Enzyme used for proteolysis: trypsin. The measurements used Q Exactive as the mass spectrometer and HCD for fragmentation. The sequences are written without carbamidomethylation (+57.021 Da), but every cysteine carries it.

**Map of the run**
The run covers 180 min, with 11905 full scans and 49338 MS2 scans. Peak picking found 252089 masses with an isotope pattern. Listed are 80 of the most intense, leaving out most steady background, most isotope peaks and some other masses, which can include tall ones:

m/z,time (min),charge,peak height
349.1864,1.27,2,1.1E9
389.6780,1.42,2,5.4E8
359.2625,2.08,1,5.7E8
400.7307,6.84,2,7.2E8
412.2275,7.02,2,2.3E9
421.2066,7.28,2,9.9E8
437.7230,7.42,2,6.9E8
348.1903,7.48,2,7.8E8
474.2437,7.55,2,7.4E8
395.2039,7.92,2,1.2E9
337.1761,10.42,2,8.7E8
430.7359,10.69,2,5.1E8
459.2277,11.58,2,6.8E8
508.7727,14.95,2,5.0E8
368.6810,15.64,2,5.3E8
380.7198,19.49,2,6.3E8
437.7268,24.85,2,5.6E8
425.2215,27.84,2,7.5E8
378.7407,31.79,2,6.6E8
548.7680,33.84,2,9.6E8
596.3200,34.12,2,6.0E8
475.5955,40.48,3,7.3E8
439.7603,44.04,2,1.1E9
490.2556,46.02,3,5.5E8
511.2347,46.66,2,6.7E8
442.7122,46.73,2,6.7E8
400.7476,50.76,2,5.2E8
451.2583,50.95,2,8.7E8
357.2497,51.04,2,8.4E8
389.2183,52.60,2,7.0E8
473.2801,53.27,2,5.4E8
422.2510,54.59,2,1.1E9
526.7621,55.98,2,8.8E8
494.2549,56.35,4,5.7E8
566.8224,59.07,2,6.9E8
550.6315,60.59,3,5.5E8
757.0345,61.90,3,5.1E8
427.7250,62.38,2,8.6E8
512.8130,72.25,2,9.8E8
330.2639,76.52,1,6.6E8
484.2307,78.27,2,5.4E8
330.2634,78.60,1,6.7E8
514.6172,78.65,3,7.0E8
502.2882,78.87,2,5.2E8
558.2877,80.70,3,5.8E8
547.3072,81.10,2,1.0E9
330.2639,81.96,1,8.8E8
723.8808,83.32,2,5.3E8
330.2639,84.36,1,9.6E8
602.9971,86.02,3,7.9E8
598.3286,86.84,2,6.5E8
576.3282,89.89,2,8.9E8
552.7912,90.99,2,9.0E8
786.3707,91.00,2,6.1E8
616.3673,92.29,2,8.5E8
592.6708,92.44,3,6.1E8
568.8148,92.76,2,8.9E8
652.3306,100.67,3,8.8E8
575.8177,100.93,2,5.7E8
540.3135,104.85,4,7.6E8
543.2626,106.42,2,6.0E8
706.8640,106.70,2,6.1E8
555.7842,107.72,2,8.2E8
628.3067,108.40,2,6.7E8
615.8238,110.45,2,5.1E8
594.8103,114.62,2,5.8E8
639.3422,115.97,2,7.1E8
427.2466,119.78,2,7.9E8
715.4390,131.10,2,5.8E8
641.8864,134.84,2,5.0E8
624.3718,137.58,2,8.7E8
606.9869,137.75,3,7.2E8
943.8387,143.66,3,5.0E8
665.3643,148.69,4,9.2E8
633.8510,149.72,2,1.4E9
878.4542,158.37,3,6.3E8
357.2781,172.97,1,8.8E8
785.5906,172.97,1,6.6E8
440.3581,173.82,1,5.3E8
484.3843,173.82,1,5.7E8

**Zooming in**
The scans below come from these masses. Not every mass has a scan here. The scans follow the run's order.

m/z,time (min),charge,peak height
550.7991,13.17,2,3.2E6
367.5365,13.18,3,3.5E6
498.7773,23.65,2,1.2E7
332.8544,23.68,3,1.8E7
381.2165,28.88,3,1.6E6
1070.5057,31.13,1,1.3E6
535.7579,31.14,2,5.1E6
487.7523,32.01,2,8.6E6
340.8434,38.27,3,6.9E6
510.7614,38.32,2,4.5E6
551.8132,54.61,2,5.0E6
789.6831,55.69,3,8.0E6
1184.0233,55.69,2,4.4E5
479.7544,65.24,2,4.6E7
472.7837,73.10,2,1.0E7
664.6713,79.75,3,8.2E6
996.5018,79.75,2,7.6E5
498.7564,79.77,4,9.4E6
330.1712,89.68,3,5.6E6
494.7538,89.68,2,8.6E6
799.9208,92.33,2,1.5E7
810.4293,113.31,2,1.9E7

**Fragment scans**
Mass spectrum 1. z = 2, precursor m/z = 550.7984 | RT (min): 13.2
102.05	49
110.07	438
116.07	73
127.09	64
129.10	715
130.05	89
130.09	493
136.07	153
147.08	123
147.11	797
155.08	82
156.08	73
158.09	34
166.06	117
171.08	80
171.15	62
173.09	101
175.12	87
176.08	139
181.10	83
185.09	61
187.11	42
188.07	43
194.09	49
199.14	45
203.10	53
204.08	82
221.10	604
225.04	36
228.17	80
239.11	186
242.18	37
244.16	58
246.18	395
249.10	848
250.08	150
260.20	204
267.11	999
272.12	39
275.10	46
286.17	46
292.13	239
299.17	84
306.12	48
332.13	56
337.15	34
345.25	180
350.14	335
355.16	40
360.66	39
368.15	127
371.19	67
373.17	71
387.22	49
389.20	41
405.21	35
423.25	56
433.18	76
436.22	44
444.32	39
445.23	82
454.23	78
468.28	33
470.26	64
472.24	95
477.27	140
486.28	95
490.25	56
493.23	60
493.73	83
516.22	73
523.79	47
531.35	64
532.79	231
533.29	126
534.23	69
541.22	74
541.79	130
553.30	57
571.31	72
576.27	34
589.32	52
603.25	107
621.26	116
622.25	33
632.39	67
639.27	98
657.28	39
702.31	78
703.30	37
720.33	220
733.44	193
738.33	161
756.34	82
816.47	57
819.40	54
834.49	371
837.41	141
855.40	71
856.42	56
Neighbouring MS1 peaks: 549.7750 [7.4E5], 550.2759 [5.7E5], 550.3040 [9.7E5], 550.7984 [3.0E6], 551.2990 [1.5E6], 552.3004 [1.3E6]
Fragment assignments:
| m/z | ion |
|---|---|
| 102.05 | a1 |
| 110.07 | imm(H) |
| 129.10 | y1-H2O |
| 130.09 | y1-NH3 |
| 147.11 | y1 |
| 171.15 | internal VV-CO |
| 185.09 | internal TT-H2O |
| 187.11 | internal SV |
| 199.14 | internal VV |
| 203.10 | internal TT |
| 228.17 | y2-H2O |
| 239.11 | a2 |
| 246.18 | y2 |
| 249.10 | b2-H2O |
| 267.11 | b2 |
| 286.17 | internal SVV |
| 345.25 | y3 |
| 350.14 | b3-H2O |
| 368.15 | b3 |
| 387.22 | internal TSVV |
| 389.20 | internal TTSV |
| 444.32 | y4 |
| 477.27 | y9-H2O(2+) |
| 486.28 | y9(2+) |
| 531.35 | y5 |
| 541.79 | precursor-H2O(2+) |
| 632.39 | y6 |
| 639.27 | b6-H2O |
| 657.28 | b6 |
| 733.44 | y7 |
| 738.33 | b7-H2O |
| 756.34 | b7 |
| 816.47 | y8-H2O |
| 834.49 | y8 |
| 837.41 | b8-H2O |
Proposed sequence: EHTTTSVVVK (confidence 0.99)

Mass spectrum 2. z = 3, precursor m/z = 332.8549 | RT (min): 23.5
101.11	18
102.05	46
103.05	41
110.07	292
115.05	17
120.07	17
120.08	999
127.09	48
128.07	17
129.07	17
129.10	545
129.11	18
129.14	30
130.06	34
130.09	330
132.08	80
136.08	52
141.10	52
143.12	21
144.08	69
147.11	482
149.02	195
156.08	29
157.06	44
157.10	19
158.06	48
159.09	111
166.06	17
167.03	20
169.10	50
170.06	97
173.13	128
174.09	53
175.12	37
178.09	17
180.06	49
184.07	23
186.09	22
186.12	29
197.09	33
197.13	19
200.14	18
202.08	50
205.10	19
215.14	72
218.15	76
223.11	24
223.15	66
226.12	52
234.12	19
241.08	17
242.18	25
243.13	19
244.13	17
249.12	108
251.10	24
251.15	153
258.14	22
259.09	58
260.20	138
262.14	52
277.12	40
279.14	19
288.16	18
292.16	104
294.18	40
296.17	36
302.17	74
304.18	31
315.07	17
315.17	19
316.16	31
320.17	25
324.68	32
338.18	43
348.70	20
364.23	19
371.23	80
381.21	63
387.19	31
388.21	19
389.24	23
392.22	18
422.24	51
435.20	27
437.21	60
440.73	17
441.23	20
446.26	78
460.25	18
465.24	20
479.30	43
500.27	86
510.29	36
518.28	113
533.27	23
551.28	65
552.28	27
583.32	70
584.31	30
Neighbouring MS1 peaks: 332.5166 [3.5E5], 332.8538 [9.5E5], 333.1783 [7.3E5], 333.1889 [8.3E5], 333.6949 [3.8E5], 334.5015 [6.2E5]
Fragment assignments:
| m/z | ion |
|---|---|
| 101.11 | imm(K) |
| 110.07 | imm(H) |
| 129.10 | y1-H2O |
| 130.09 | y1-NH3 |
| 147.11 | y1 |
| 186.12 | a2 |
| 197.09 | b2-NH3 |
| 244.13 | y2-H2O |
| 262.14 | y2 |
| 292.16 | y5(2+) |
| 315.17 | y3-H2O |
| 320.17 | internal SLH-H2O |
| 338.18 | internal SLH |
| 348.70 | y6(2+) |
| 364.23 | internal LHL |
| 392.22 | y7(2+) |
| 437.21 | internal HLAD |
| 440.73 | y8-NH3(2+) |
| 446.26 | y4 |
| 583.32 | y5 |
Proposed sequence: VNSLHLADK (confidence 0.50) or VNSIHLADK (confidence 0.50)
Leucine and isoleucine cannot be told apart here.

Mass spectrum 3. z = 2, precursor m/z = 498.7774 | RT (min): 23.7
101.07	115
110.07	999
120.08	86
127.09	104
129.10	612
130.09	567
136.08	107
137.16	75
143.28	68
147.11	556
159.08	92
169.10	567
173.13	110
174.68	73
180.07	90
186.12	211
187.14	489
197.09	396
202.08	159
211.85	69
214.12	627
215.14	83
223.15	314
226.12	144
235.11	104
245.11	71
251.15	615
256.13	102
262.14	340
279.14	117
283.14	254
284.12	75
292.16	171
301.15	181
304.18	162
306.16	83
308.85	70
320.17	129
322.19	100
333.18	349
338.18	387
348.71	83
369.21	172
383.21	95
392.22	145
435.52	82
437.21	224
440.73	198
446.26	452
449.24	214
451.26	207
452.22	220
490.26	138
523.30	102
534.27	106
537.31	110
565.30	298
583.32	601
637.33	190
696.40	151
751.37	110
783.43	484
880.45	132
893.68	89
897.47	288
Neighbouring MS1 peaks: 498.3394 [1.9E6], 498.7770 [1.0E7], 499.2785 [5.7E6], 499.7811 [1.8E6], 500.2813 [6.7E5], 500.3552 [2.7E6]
Fragment assignments:
| m/z | ion |
|---|---|
| 110.07 | imm(H) |
| 129.10 | y1-H2O |
| 130.09 | y1-NH3 |
| 147.11 | y1 |
| 186.12 | a2 |
| 197.09 | b2-NH3 |
| 202.08 | internal NS |
| 214.12 | b2 |
| 223.15 | internal LH-CO |
| 245.11 | y2-NH3 |
| 251.15 | internal LH |
| 262.14 | y2 |
| 283.14 | b3-H2O |
| 284.12 | b3-NH3 |
| 292.16 | y5(2+) |
| 301.15 | b3 |
| 320.17 | internal SLH-H2O |
| 322.19 | internal HLA |
| 333.18 | y3 |
| 338.18 | internal SLH |
| 348.71 | y6(2+) |
| 383.21 | y7-H2O(2+) |
| 392.22 | y7(2+) |
| 437.21 | internal HLAD |
| 440.73 | y8-NH3(2+) |
| 446.26 | y4 |
| 449.24 | y8(2+) |
| 451.26 | internal SLHL |
| 452.22 | internal NSLH |
| 490.26 | precursor-NH3(2+) |
| 534.27 | b5-NH3 |
| 565.30 | y5-H2O |
| 583.32 | y5 |
| 696.40 | y6 |
| 783.43 | y7 |
| 880.45 | y8-NH3 |
Proposed sequence: VNSLHLADK (confidence 0.50) or VNSIHLADK (confidence 0.50)
Leucine and isoleucine cannot be told apart here.

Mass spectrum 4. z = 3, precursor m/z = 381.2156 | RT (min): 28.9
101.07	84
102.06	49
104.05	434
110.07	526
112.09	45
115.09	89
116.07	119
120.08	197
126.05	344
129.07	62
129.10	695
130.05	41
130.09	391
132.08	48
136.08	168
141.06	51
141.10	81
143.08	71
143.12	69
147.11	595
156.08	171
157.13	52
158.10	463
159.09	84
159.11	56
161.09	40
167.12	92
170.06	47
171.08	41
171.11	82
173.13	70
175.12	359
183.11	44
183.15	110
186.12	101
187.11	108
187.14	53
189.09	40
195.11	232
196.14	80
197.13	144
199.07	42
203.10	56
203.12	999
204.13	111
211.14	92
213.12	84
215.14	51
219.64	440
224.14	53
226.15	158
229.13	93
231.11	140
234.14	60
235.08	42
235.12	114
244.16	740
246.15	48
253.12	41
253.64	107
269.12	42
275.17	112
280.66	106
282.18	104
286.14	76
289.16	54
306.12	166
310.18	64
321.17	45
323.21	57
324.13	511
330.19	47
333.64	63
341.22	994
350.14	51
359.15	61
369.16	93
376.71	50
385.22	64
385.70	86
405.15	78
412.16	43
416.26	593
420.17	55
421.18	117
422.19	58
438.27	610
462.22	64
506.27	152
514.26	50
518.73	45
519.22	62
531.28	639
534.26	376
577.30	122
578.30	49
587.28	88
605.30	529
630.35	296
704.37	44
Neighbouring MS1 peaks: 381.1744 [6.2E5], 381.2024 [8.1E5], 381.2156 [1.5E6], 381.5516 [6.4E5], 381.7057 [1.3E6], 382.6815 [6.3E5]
Fragment assignments:
| m/z | ion |
|---|---|
| 110.07 | imm(H) |
| 129.10 | y1-H2O |
| 130.09 | y1-NH3 |
| 147.11 | y1 |
| 171.11 | y3(2+) |
| 219.64 | y4(2+) |
| 226.15 | y2-H2O |
| 244.16 | y2 |
| 282.18 | internal PLA |
| 306.12 | b3-H2O |
| 323.21 | y3-H2O |
| 324.13 | b3 |
| 341.22 | y3 |
| 350.14 | internal DHP |
| 421.18 | b4 |
| 438.27 | y4 |
| 506.27 | a5 |
| 534.26 | b5 |
| 577.30 | a6 |
| 605.30 | b6 |
| 704.37 | b7 |
Proposed sequence: ADHPLAVPPPK (confidence 0.98)

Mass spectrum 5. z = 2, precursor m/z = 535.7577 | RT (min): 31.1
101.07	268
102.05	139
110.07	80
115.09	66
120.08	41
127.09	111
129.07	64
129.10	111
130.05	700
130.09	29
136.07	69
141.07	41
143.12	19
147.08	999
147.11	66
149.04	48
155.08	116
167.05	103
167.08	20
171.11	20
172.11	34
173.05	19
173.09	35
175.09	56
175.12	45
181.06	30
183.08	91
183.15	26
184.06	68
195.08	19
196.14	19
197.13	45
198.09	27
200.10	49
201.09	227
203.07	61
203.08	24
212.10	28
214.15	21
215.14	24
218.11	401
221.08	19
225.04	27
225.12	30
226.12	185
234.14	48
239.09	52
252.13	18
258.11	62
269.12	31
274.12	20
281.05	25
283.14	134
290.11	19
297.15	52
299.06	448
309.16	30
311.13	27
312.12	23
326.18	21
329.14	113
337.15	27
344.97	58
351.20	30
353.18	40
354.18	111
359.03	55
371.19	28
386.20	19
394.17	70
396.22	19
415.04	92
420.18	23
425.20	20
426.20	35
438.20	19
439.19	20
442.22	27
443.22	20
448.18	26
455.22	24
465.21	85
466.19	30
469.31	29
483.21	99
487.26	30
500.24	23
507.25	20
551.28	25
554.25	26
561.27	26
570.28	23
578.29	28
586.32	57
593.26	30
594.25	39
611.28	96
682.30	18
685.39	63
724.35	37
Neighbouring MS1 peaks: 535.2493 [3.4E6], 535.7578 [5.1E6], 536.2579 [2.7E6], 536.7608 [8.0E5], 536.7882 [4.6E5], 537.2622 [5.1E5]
Fragment assignments:
| m/z | ion |
|---|---|
| 101.07 | imm(Q) |
| 102.05 | imm(E) |
| 127.09 | a2 |
| 129.07 | y1-H2O |
| 130.05 | y1-NH3 |
| 147.08 | y1 |
| 155.08 | b2 |
| 200.10 | y2-H2O |
| 201.09 | y2-NH3 |
| 218.11 | y2 |
| 226.12 | internal PQ |
| 258.11 | internal EQ |
| 283.14 | b3 |
| 297.15 | internal PQA |
| 326.18 | a4 |
| 329.14 | y3-H2O |
| 337.15 | b4-NH3 |
| 353.18 | internal EQI-H2O |
| 354.18 | b4 |
| 371.19 | internal EQI |
| 426.20 | internal PQAE |
| 442.22 | y4-H2O |
| 465.21 | b5-H2O |
| 466.19 | b5-NH3 |
| 483.21 | b5 |
| 554.25 | internal PQAEQ |
| 593.26 | b6-H2O |
| 594.25 | b6-NH3 |
| 611.28 | b6 |
| 724.35 | b7 |
Proposed sequence: GPQAEQIEAQ (confidence 0.98)

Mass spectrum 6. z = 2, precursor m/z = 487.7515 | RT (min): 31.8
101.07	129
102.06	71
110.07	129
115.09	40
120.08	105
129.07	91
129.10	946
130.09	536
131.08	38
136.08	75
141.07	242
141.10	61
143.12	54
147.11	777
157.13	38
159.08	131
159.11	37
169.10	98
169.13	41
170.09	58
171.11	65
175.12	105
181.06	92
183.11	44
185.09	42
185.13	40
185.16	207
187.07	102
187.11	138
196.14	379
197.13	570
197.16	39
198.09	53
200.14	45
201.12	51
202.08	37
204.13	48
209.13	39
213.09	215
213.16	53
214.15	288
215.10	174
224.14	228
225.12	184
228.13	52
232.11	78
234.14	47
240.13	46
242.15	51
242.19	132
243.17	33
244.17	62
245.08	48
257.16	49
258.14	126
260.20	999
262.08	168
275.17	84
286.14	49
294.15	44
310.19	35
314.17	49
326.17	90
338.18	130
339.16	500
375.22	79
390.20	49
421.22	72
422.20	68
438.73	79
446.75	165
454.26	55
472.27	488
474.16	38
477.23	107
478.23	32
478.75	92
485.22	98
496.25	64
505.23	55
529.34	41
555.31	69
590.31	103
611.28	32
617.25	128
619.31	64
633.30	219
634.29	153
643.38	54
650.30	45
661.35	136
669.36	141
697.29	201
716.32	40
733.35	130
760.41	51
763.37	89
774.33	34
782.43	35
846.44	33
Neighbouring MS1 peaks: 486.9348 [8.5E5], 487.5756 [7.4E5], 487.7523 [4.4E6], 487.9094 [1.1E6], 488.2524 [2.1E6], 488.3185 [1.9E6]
Fragment assignments:
| m/z | ion |
|---|---|
| 101.07 | a1 |
| 129.10 | y1-H2O |
| 130.09 | y1-NH3 |
| 147.11 | y1 |
| 214.15 | a2 |
| 224.14 | b2-H2O |
| 225.12 | b2-NH3 |
| 242.15 | b2 |
| 242.19 | y2-H2O |
| 243.17 | y2-NH3 |
| 260.20 | y2 |
| 326.17 | internal PDL |
| 338.18 | b3-H2O |
| 339.16 | b3-NH3 |
| 375.22 | y3 |
| 454.26 | y4-H2O |
| 472.27 | y4 |
| 474.16 | internal NM(ox)PD |
| 478.75 | precursor-H2O(2+) |
| 485.22 | b4-H2O |
| 555.31 | y5-CH4SO |
| 619.31 | y5 |
| 669.36 | y6-CH4SO |
| 697.29 | b6-H2O |
| 716.32 | y6-NH3 |
| 733.35 | y6 |
| 846.44 | y7 |
Proposed sequence: QLNM(ox)PDLK (confidence 0.99)

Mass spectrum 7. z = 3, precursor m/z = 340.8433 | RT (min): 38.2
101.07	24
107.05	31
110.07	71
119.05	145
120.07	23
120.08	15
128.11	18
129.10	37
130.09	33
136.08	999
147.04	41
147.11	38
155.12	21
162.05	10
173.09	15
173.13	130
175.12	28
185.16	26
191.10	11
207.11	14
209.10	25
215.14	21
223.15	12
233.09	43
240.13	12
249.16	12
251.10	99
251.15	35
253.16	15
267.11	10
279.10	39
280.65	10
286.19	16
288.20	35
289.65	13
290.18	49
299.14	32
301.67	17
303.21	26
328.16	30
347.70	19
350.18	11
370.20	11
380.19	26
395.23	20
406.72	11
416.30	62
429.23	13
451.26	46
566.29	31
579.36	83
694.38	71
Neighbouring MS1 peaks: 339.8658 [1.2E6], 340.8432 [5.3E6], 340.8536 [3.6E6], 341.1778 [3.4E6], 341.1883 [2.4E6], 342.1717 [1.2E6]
Fragment assignments:
| m/z | ion |
|---|---|
| 129.10 | y1-H2O |
| 130.09 | y1-NH3 |
| 136.08 | imm(Y) |
| 147.11 | y1 |
| 251.10 | internal YD-CO |
| 279.10 | internal YD |
| 286.19 | y2-NH3 |
| 290.18 | y4(2+) |
| 299.14 | a2 |
| 303.21 | y2 |
| 347.70 | y5(2+) |
| 416.30 | y3 |
| 429.23 | y6(2+) |
| 579.36 | y4 |
| 694.38 | y5 |
Proposed sequence: YYDYLRK (confidence 0.99)

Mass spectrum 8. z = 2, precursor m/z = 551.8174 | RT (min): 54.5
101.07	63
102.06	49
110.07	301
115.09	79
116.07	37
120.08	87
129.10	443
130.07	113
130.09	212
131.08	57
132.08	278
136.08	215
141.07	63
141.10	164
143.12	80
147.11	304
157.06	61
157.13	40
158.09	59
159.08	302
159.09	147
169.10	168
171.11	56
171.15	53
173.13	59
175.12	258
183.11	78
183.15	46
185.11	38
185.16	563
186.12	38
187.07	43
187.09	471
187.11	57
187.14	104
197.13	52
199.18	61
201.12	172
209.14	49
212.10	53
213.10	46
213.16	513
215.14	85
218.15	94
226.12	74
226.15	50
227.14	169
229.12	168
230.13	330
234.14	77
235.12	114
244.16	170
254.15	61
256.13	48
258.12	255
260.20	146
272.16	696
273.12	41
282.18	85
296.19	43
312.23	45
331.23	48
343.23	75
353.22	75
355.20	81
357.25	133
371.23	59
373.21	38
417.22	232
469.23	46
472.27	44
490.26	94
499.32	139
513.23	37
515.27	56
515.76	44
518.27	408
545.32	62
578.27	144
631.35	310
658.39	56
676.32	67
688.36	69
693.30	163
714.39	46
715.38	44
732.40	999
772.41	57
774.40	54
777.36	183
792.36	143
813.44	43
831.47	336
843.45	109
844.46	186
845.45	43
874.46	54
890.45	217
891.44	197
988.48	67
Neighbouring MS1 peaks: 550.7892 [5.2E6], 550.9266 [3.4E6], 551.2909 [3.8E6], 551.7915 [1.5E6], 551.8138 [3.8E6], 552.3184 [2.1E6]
Fragment assignments:
| m/z | ion |
|---|---|
| 131.08 | a2 |
| 141.07 | b2-H2O |
| 158.09 | y1-NH3 |
| 159.08 | b2 |
| 175.12 | y1 |
| 244.16 | a3 |
| 254.15 | b3-H2O |
| 272.16 | b3 |
| 273.12 | internal TGN |
| 343.23 | a4 |
| 353.22 | b4-H2O |
| 371.23 | b4 |
| 373.21 | internal TLTG |
| 417.22 | y4 |
| 518.27 | y5 |
| 631.35 | y6 |
| 715.38 | y7-NH3 |
| 732.40 | y7 |
| 831.47 | y8 |
Proposed sequence: TGLVTLTGNAR (confidence 0.99)

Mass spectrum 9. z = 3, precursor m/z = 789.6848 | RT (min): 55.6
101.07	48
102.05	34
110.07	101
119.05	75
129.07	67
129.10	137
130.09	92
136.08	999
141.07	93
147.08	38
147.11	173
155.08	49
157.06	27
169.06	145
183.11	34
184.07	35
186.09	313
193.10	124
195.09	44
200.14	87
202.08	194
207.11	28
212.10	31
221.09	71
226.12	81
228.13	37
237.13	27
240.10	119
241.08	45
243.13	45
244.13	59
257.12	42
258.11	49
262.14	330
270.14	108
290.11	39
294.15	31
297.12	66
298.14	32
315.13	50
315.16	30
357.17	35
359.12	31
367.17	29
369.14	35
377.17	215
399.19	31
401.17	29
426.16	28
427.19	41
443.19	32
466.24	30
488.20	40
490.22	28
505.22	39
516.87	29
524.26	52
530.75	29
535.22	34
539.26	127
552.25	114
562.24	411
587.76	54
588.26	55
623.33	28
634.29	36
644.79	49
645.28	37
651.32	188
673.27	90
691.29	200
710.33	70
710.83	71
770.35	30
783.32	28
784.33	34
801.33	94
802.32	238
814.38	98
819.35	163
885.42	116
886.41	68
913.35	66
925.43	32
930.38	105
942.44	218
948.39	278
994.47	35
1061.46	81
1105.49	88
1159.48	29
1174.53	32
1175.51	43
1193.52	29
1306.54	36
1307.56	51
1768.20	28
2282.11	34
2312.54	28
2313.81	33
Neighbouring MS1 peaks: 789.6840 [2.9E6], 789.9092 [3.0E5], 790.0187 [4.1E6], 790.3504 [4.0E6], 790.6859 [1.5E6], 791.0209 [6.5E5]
Fragment assignments:
| m/z | ion |
|---|---|
| 101.07 | imm(Q) |
| 102.05 | imm(E) |
| 110.07 | imm(H) |
| 129.07 | internal AG |
| 129.10 | y1-H2O |
| 130.09 | y1-NH3 |
| 136.08 | imm(Y) |
| 147.11 | y1 |
| 169.06 | b2-NH3 |
| 184.07 | internal SN-H2O |
| 186.09 | b2 |
| 193.10 | internal GY-CO |
| 195.09 | internal GH |
| 200.14 | internal NL-CO |
| 202.08 | internal SN |
| 221.09 | internal GY |
| 228.13 | internal NL |
| 237.13 | internal HV |
| 240.10 | b3-NH3 |
| 243.13 | internal LE |
| 244.13 | y2-H2O |
| 257.12 | b3 |
| 258.11 | internal EQ |
| 262.14 | y2 |
| 294.15 | internal GHV |
| 297.12 | internal QEG-H2O |
| 315.13 | internal QEG |
| 315.16 | internal SNL |
| 357.17 | internal NLE |
| 359.12 | internal QDD |
| 367.17 | internal ATGH |
| 377.17 | y3 |
| 401.17 | y7-H2O(2+) |
| 443.19 | internal QEGQ |
| 488.20 | y4-NH3 |
| 505.22 | y4 |
| 524.26 | a6 |
| 535.22 | b6-NH3 |
| 552.25 | b6 |
| 562.24 | y5 |
| 587.76 | b12-H2O(2+) |
| 588.26 | y10(2+) |
| 623.33 | a7 |
| 634.29 | b7-NH3 |
| 644.79 | b13-H2O(2+) |
| 645.28 | b13-NH3(2+) |
| 651.32 | b7 |
| 673.27 | y6-H2O |
| 691.29 | y6 |
| 710.33 | b14(2+) |
| 710.83 | b14(2+) M+1 |
| 801.33 | y7-H2O |
| 802.32 | y7-NH3 |
| 814.38 | b8 |
| 819.35 | y7 |
| 885.42 | b9 |
| 930.38 | y8-H2O |
| 942.44 | b10 |
| 948.39 | y8 |
| 1061.46 | y9 |
| 1105.49 | b11 |
| 1174.53 | b12-H2O |
| 1175.51 | y10 |
Proposed sequence: ANATGHVYAGYSNLEQEGQDDK (confidence 0.99)

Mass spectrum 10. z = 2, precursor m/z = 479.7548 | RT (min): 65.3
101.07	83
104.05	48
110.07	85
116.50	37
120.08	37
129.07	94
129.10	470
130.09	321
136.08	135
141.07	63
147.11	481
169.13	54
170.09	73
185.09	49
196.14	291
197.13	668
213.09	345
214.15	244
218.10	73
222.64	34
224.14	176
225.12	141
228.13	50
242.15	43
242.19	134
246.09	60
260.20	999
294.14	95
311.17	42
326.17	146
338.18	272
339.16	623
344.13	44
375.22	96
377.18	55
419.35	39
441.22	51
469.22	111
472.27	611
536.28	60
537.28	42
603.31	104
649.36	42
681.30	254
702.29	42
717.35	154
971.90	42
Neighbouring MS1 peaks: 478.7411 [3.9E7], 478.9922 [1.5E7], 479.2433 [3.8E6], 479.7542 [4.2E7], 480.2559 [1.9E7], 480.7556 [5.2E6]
Relative to scan 6, this peptide measures about 15.99 Da lighter. Shared peaks include scan 6's b2, y1, y2, y3 and y4. Moved by the same mass: that scan's y5 to 603.31, y6 to 717.35.
Fragment assignments:
| m/z | ion |
|---|---|
| 101.07 | a1 |
| 104.05 | imm(M) |
| 129.10 | y1-H2O |
| 130.09 | y1-NH3 |
| 147.11 | y1 |
| 185.09 | internal PD-CO |
| 213.09 | internal PD |
| 214.15 | a2 |
| 218.10 | internal NM-CO |
| 224.14 | b2-H2O |
| 225.12 | b2-NH3 |
| 228.13 | internal LN |
| 242.15 | b2 |
| 242.19 | y2-H2O |
| 246.09 | internal NM |
| 260.20 | y2 |
| 326.17 | internal PDL |
| 338.18 | b3-H2O |
| 339.16 | b3-NH3 |
| 344.13 | internal MPD |
| 375.22 | y3 |
| 469.22 | b4-H2O |
| 472.27 | y4 |
| 603.31 | y5 |
| 681.30 | b6-H2O |
| 717.35 | y6 |
Proposed sequence: QLNMPDLK (confidence 0.99)

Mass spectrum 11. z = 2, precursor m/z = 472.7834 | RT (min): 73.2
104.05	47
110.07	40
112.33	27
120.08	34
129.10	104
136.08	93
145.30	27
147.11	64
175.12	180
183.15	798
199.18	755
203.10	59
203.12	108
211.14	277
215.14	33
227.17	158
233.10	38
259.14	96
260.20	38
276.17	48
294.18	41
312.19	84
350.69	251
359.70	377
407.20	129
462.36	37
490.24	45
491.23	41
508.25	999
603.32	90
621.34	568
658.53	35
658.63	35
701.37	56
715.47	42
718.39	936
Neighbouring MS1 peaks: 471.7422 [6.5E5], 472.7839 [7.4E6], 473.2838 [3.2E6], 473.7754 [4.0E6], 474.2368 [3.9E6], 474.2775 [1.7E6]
Fragment assignments:
| m/z | ion |
|---|---|
| 104.05 | imm(M) |
| 175.12 | y1 |
| 183.15 | internal IP-CO |
| 199.18 | a2 |
| 211.14 | internal IP |
| 215.14 | internal LT |
| 227.17 | b2 |
| 233.10 | internal TM |
| 259.14 | y2-NH3 |
| 276.17 | y2 |
| 294.18 | internal PLT-H2O |
| 312.19 | internal PLT |
| 350.69 | y6-H2O(2+) |
| 359.70 | y6(2+) |
| 407.20 | y3 |
| 490.24 | y4-H2O |
| 491.23 | y4-NH3 |
| 508.25 | y4 |
| 603.32 | y5-H2O |
| 621.34 | y5 |
| 718.39 | y6 |
Proposed sequence: LIPLTMTR (confidence 0.99)

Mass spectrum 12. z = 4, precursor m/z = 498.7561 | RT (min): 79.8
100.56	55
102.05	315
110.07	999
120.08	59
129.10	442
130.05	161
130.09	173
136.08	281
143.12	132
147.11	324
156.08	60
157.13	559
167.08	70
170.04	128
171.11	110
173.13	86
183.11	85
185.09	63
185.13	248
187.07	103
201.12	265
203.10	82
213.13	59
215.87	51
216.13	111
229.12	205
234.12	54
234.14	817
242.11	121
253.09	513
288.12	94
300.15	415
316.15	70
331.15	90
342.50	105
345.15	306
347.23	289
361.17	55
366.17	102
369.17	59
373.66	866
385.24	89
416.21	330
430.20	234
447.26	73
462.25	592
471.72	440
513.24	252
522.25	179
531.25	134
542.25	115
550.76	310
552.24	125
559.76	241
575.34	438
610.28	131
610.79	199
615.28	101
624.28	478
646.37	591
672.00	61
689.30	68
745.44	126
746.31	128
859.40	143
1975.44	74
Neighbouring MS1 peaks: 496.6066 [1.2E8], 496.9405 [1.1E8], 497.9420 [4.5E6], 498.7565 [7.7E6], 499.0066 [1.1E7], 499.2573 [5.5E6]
Fragment assignments:
| m/z | ion |
|---|---|
| 102.05 | imm(E) |
| 110.07 | imm(H) |
| 129.10 | y1-H2O |
| 130.09 | y1-NH3 |
| 143.12 | internal GI-CO |
| 147.11 | y1 |
| 157.13 | internal LA-CO |
| 171.11 | internal GI |
| 173.13 | internal IS-CO |
| 183.11 | internal IS-H2O |
| 185.09 | internal TT-H2O |
| 185.13 | internal LA |
| 187.07 | internal AD |
| 201.12 | internal IS |
| 203.10 | internal TT |
| 216.13 | y2-H2O |
| 229.12 | internal DL |
| 234.14 | y2 |
| 253.09 | b2 |
| 288.12 | internal TGE |
| 300.15 | internal DLA |
| 316.15 | internal DIS |
| 345.15 | b6(2+) |
| 347.23 | y3 |
| 366.17 | b3 |
| 373.66 | b7(2+) |
| 430.20 | b8(2+) |
| 462.25 | y4 |
| 471.72 | b9-H2O(2+) |
| 522.25 | b10-H2O(2+) |
| 531.25 | b10(2+) |
| 550.76 | b11-H2O(2+) |
| 552.24 | b5 |
| 559.76 | b11(2+) |
| 575.34 | y5 |
| 615.28 | b12-H2O(2+) |
| 624.28 | b12(2+) |
| 646.37 | y6 |
| 689.30 | b6 |
| 745.44 | y7 |
| 746.31 | b7 |
| 859.40 | b8 |
Proposed sequence: HDLADHGITTGEVAIDISK (confidence 0.99)

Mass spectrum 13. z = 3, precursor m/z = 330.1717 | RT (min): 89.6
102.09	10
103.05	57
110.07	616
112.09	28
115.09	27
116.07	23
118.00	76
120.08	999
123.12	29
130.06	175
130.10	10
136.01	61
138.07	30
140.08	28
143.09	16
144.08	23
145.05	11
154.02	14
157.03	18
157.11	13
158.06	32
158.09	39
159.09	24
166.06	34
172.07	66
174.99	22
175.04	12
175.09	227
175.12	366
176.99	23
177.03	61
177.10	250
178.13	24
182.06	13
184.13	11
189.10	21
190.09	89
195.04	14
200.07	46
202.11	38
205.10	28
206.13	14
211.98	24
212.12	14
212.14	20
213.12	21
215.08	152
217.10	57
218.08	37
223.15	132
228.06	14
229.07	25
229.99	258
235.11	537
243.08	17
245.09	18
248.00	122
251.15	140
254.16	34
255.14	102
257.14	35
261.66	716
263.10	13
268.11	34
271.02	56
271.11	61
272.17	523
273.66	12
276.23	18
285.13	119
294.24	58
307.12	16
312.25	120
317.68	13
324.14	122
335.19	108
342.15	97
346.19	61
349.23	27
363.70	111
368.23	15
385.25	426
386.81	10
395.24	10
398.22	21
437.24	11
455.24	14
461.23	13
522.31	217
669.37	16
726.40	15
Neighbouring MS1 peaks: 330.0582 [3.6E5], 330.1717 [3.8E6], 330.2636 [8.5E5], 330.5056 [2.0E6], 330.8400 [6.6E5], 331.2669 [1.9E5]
Fragment assignments:
| m/z | ion |
|---|---|
| 110.07 | imm(H) |
| 112.09 | imm(R-NH3) |
| 120.08 | imm(F) |
| 157.11 | y1-H2O |
| 158.09 | y1-NH3 |
| 175.12 | y1 |
| 177.10 | internal FG-CO |
| 205.10 | internal FG |
| 223.15 | internal HL-CO |
| 235.11 | a2 |
| 245.09 | b2-H2O |
| 251.15 | internal HL |
| 254.16 | y2-H2O |
| 255.14 | y2-NH3 |
| 257.14 | internal FH-CO |
| 261.66 | y4(2+) |
| 263.10 | b2 |
| 272.17 | y2 |
| 285.13 | internal FH |
| 335.19 | y5(2+) |
| 342.15 | internal GFH |
| 363.70 | y6(2+) |
| 368.23 | y3-NH3 |
| 385.25 | y3 |
| 398.22 | internal FHL |
| 437.24 | y7(2+) |
| 455.24 | internal GFHL |
| 522.31 | y4 |
| 726.40 | y6 |
Proposed sequence: DFGFHLPR (confidence 0.99)

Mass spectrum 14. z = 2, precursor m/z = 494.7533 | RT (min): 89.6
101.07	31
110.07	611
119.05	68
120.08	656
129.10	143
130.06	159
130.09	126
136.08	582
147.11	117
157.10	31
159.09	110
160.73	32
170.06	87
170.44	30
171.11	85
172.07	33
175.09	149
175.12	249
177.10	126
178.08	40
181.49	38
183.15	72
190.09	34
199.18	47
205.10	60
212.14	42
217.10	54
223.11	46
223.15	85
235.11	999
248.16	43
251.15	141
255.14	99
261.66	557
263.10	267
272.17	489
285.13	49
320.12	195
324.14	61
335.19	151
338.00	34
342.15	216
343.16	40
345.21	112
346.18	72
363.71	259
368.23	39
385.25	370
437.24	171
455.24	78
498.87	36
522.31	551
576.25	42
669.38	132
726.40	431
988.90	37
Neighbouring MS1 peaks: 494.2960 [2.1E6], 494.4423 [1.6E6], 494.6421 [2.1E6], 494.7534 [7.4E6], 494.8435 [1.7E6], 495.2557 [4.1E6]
Same neutral mass as scan 13, at another charge and at about the same time. The peaks in common include that scan's y2, y3, y4, y4(2+), y5(2+), y6, y6(2+) and y7(2+).
Fragment assignments:
| m/z | ion |
|---|---|
| 110.07 | imm(H) |
| 120.08 | imm(F) |
| 175.12 | y1 |
| 177.10 | internal FG-CO |
| 205.10 | internal FG |
| 223.15 | internal HL-CO |
| 235.11 | a2 |
| 251.15 | internal HL |
| 255.14 | y2-NH3 |
| 261.66 | y4(2+) |
| 263.10 | b2 |
| 272.17 | y2 |
| 285.13 | internal FH |
| 320.12 | b3 |
| 335.19 | y5(2+) |
| 342.15 | internal GFH |
| 363.71 | y6(2+) |
| 368.23 | y3-NH3 |
| 385.25 | y3 |
| 437.24 | y7(2+) |
| 455.24 | internal GFHL |
| 522.31 | y4 |
| 669.38 | y5 |
| 726.40 | y6 |
Proposed sequence: DFGFHLPR (confidence 0.99)

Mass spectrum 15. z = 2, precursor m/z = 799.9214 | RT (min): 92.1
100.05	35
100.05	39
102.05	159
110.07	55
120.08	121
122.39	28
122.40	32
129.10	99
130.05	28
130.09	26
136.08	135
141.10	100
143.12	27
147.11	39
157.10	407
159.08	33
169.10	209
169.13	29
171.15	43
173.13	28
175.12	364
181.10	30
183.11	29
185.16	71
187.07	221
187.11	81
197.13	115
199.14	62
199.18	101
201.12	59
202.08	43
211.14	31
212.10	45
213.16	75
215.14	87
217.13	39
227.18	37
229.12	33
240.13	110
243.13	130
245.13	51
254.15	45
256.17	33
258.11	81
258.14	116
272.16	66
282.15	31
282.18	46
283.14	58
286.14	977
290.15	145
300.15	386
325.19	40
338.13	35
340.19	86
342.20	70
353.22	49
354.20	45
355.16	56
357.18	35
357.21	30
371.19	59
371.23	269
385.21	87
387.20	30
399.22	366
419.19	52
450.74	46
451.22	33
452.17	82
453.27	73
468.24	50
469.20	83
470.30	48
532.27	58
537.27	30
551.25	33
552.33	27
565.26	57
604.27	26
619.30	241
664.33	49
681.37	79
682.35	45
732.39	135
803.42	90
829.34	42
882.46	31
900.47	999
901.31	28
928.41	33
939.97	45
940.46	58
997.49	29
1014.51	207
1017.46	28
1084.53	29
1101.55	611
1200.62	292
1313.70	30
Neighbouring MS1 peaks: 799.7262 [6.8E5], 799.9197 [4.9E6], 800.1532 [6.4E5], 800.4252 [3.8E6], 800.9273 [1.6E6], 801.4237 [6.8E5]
Fragment assignments: no assignments
Proposed sequence: no confident match

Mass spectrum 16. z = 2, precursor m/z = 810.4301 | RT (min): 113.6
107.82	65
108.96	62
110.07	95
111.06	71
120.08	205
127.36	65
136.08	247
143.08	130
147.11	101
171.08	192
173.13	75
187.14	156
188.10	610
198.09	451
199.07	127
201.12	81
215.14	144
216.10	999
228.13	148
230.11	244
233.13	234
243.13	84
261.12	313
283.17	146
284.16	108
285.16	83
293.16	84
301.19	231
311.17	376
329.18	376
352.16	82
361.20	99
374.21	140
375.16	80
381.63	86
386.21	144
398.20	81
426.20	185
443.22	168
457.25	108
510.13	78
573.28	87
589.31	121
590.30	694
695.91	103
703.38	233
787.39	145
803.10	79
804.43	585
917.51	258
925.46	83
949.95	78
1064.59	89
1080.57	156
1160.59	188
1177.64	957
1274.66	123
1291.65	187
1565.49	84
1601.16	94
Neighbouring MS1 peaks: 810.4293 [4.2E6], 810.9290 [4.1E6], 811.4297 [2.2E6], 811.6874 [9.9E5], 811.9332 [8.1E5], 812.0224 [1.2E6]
Fragment assignments:
| m/z | ion |
|---|---|
| 120.08 | imm(F) |
| 136.08 | imm(Y) |
| 187.14 | internal TL-CO |
| 188.10 | a2 |
| 198.09 | b2-H2O |
| 199.07 | b2-NH3 |
| 215.14 | internal TL |
| 216.10 | b2 |
| 228.13 | internal LN |
| 230.11 | y2 |
| 233.13 | internal PY-CO |
| 261.12 | internal PY |
| 301.19 | a3 |
| 311.17 | b3-H2O |
| 329.18 | b3 |
| 361.20 | internal GFR |
| 374.21 | internal PYL |
| 375.16 | internal NPY |
| 386.21 | y3 |
| 426.20 | b4-NH3 |
| 443.22 | b4 |
| 573.28 | y5-NH3 |
| 590.30 | y5 |
| 703.38 | y6 |
| 804.43 | y7 |
| 917.51 | y8 |
| 1080.57 | y9 |
| 1177.64 | y10 |
| 1274.66 | y11-NH3 |
Proposed sequence: NTLNPYLTIGFRPN (confidence 0.80) or NTLNPYLTLGFRPN (confidence 0.20)
Leucine and isoleucine cannot be told apart here.

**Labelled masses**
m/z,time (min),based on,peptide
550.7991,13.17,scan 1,EHTTTSVVVK
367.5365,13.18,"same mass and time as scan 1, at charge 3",EHTTTSVVVK
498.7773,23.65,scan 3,VNSLHLADK (I or L uncertain)
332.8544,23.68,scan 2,VNSLHLADK (I or L uncertain)
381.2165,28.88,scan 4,ADHPLAVPPPK
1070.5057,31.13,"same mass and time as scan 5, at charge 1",GPQAEQIEAQ
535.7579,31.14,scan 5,GPQAEQIEAQ
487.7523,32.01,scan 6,QLNM(ox)PDLK
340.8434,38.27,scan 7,YYDYLRK
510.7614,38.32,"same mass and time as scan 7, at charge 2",YYDYLRK
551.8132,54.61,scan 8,TGLVTLTGNAR
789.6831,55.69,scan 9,ANATGHVYAGYSNLEQEGQDDK
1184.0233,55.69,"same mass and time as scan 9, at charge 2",ANATGHVYAGYSNLEQEGQDDK
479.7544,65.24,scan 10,QLNMPDLK
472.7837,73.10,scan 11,LIPLTMTR
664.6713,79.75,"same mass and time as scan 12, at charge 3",HDLADHGITTGEVAIDISK
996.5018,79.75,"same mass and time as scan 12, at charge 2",HDLADHGITTGEVAIDISK
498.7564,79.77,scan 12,HDLADHGITTGEVAIDISK
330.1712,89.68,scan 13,DFGFHLPR
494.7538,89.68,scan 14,DFGFHLPR
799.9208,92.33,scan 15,unassigned
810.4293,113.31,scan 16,NTLNPYLTIGFRPN (I or L uncertain)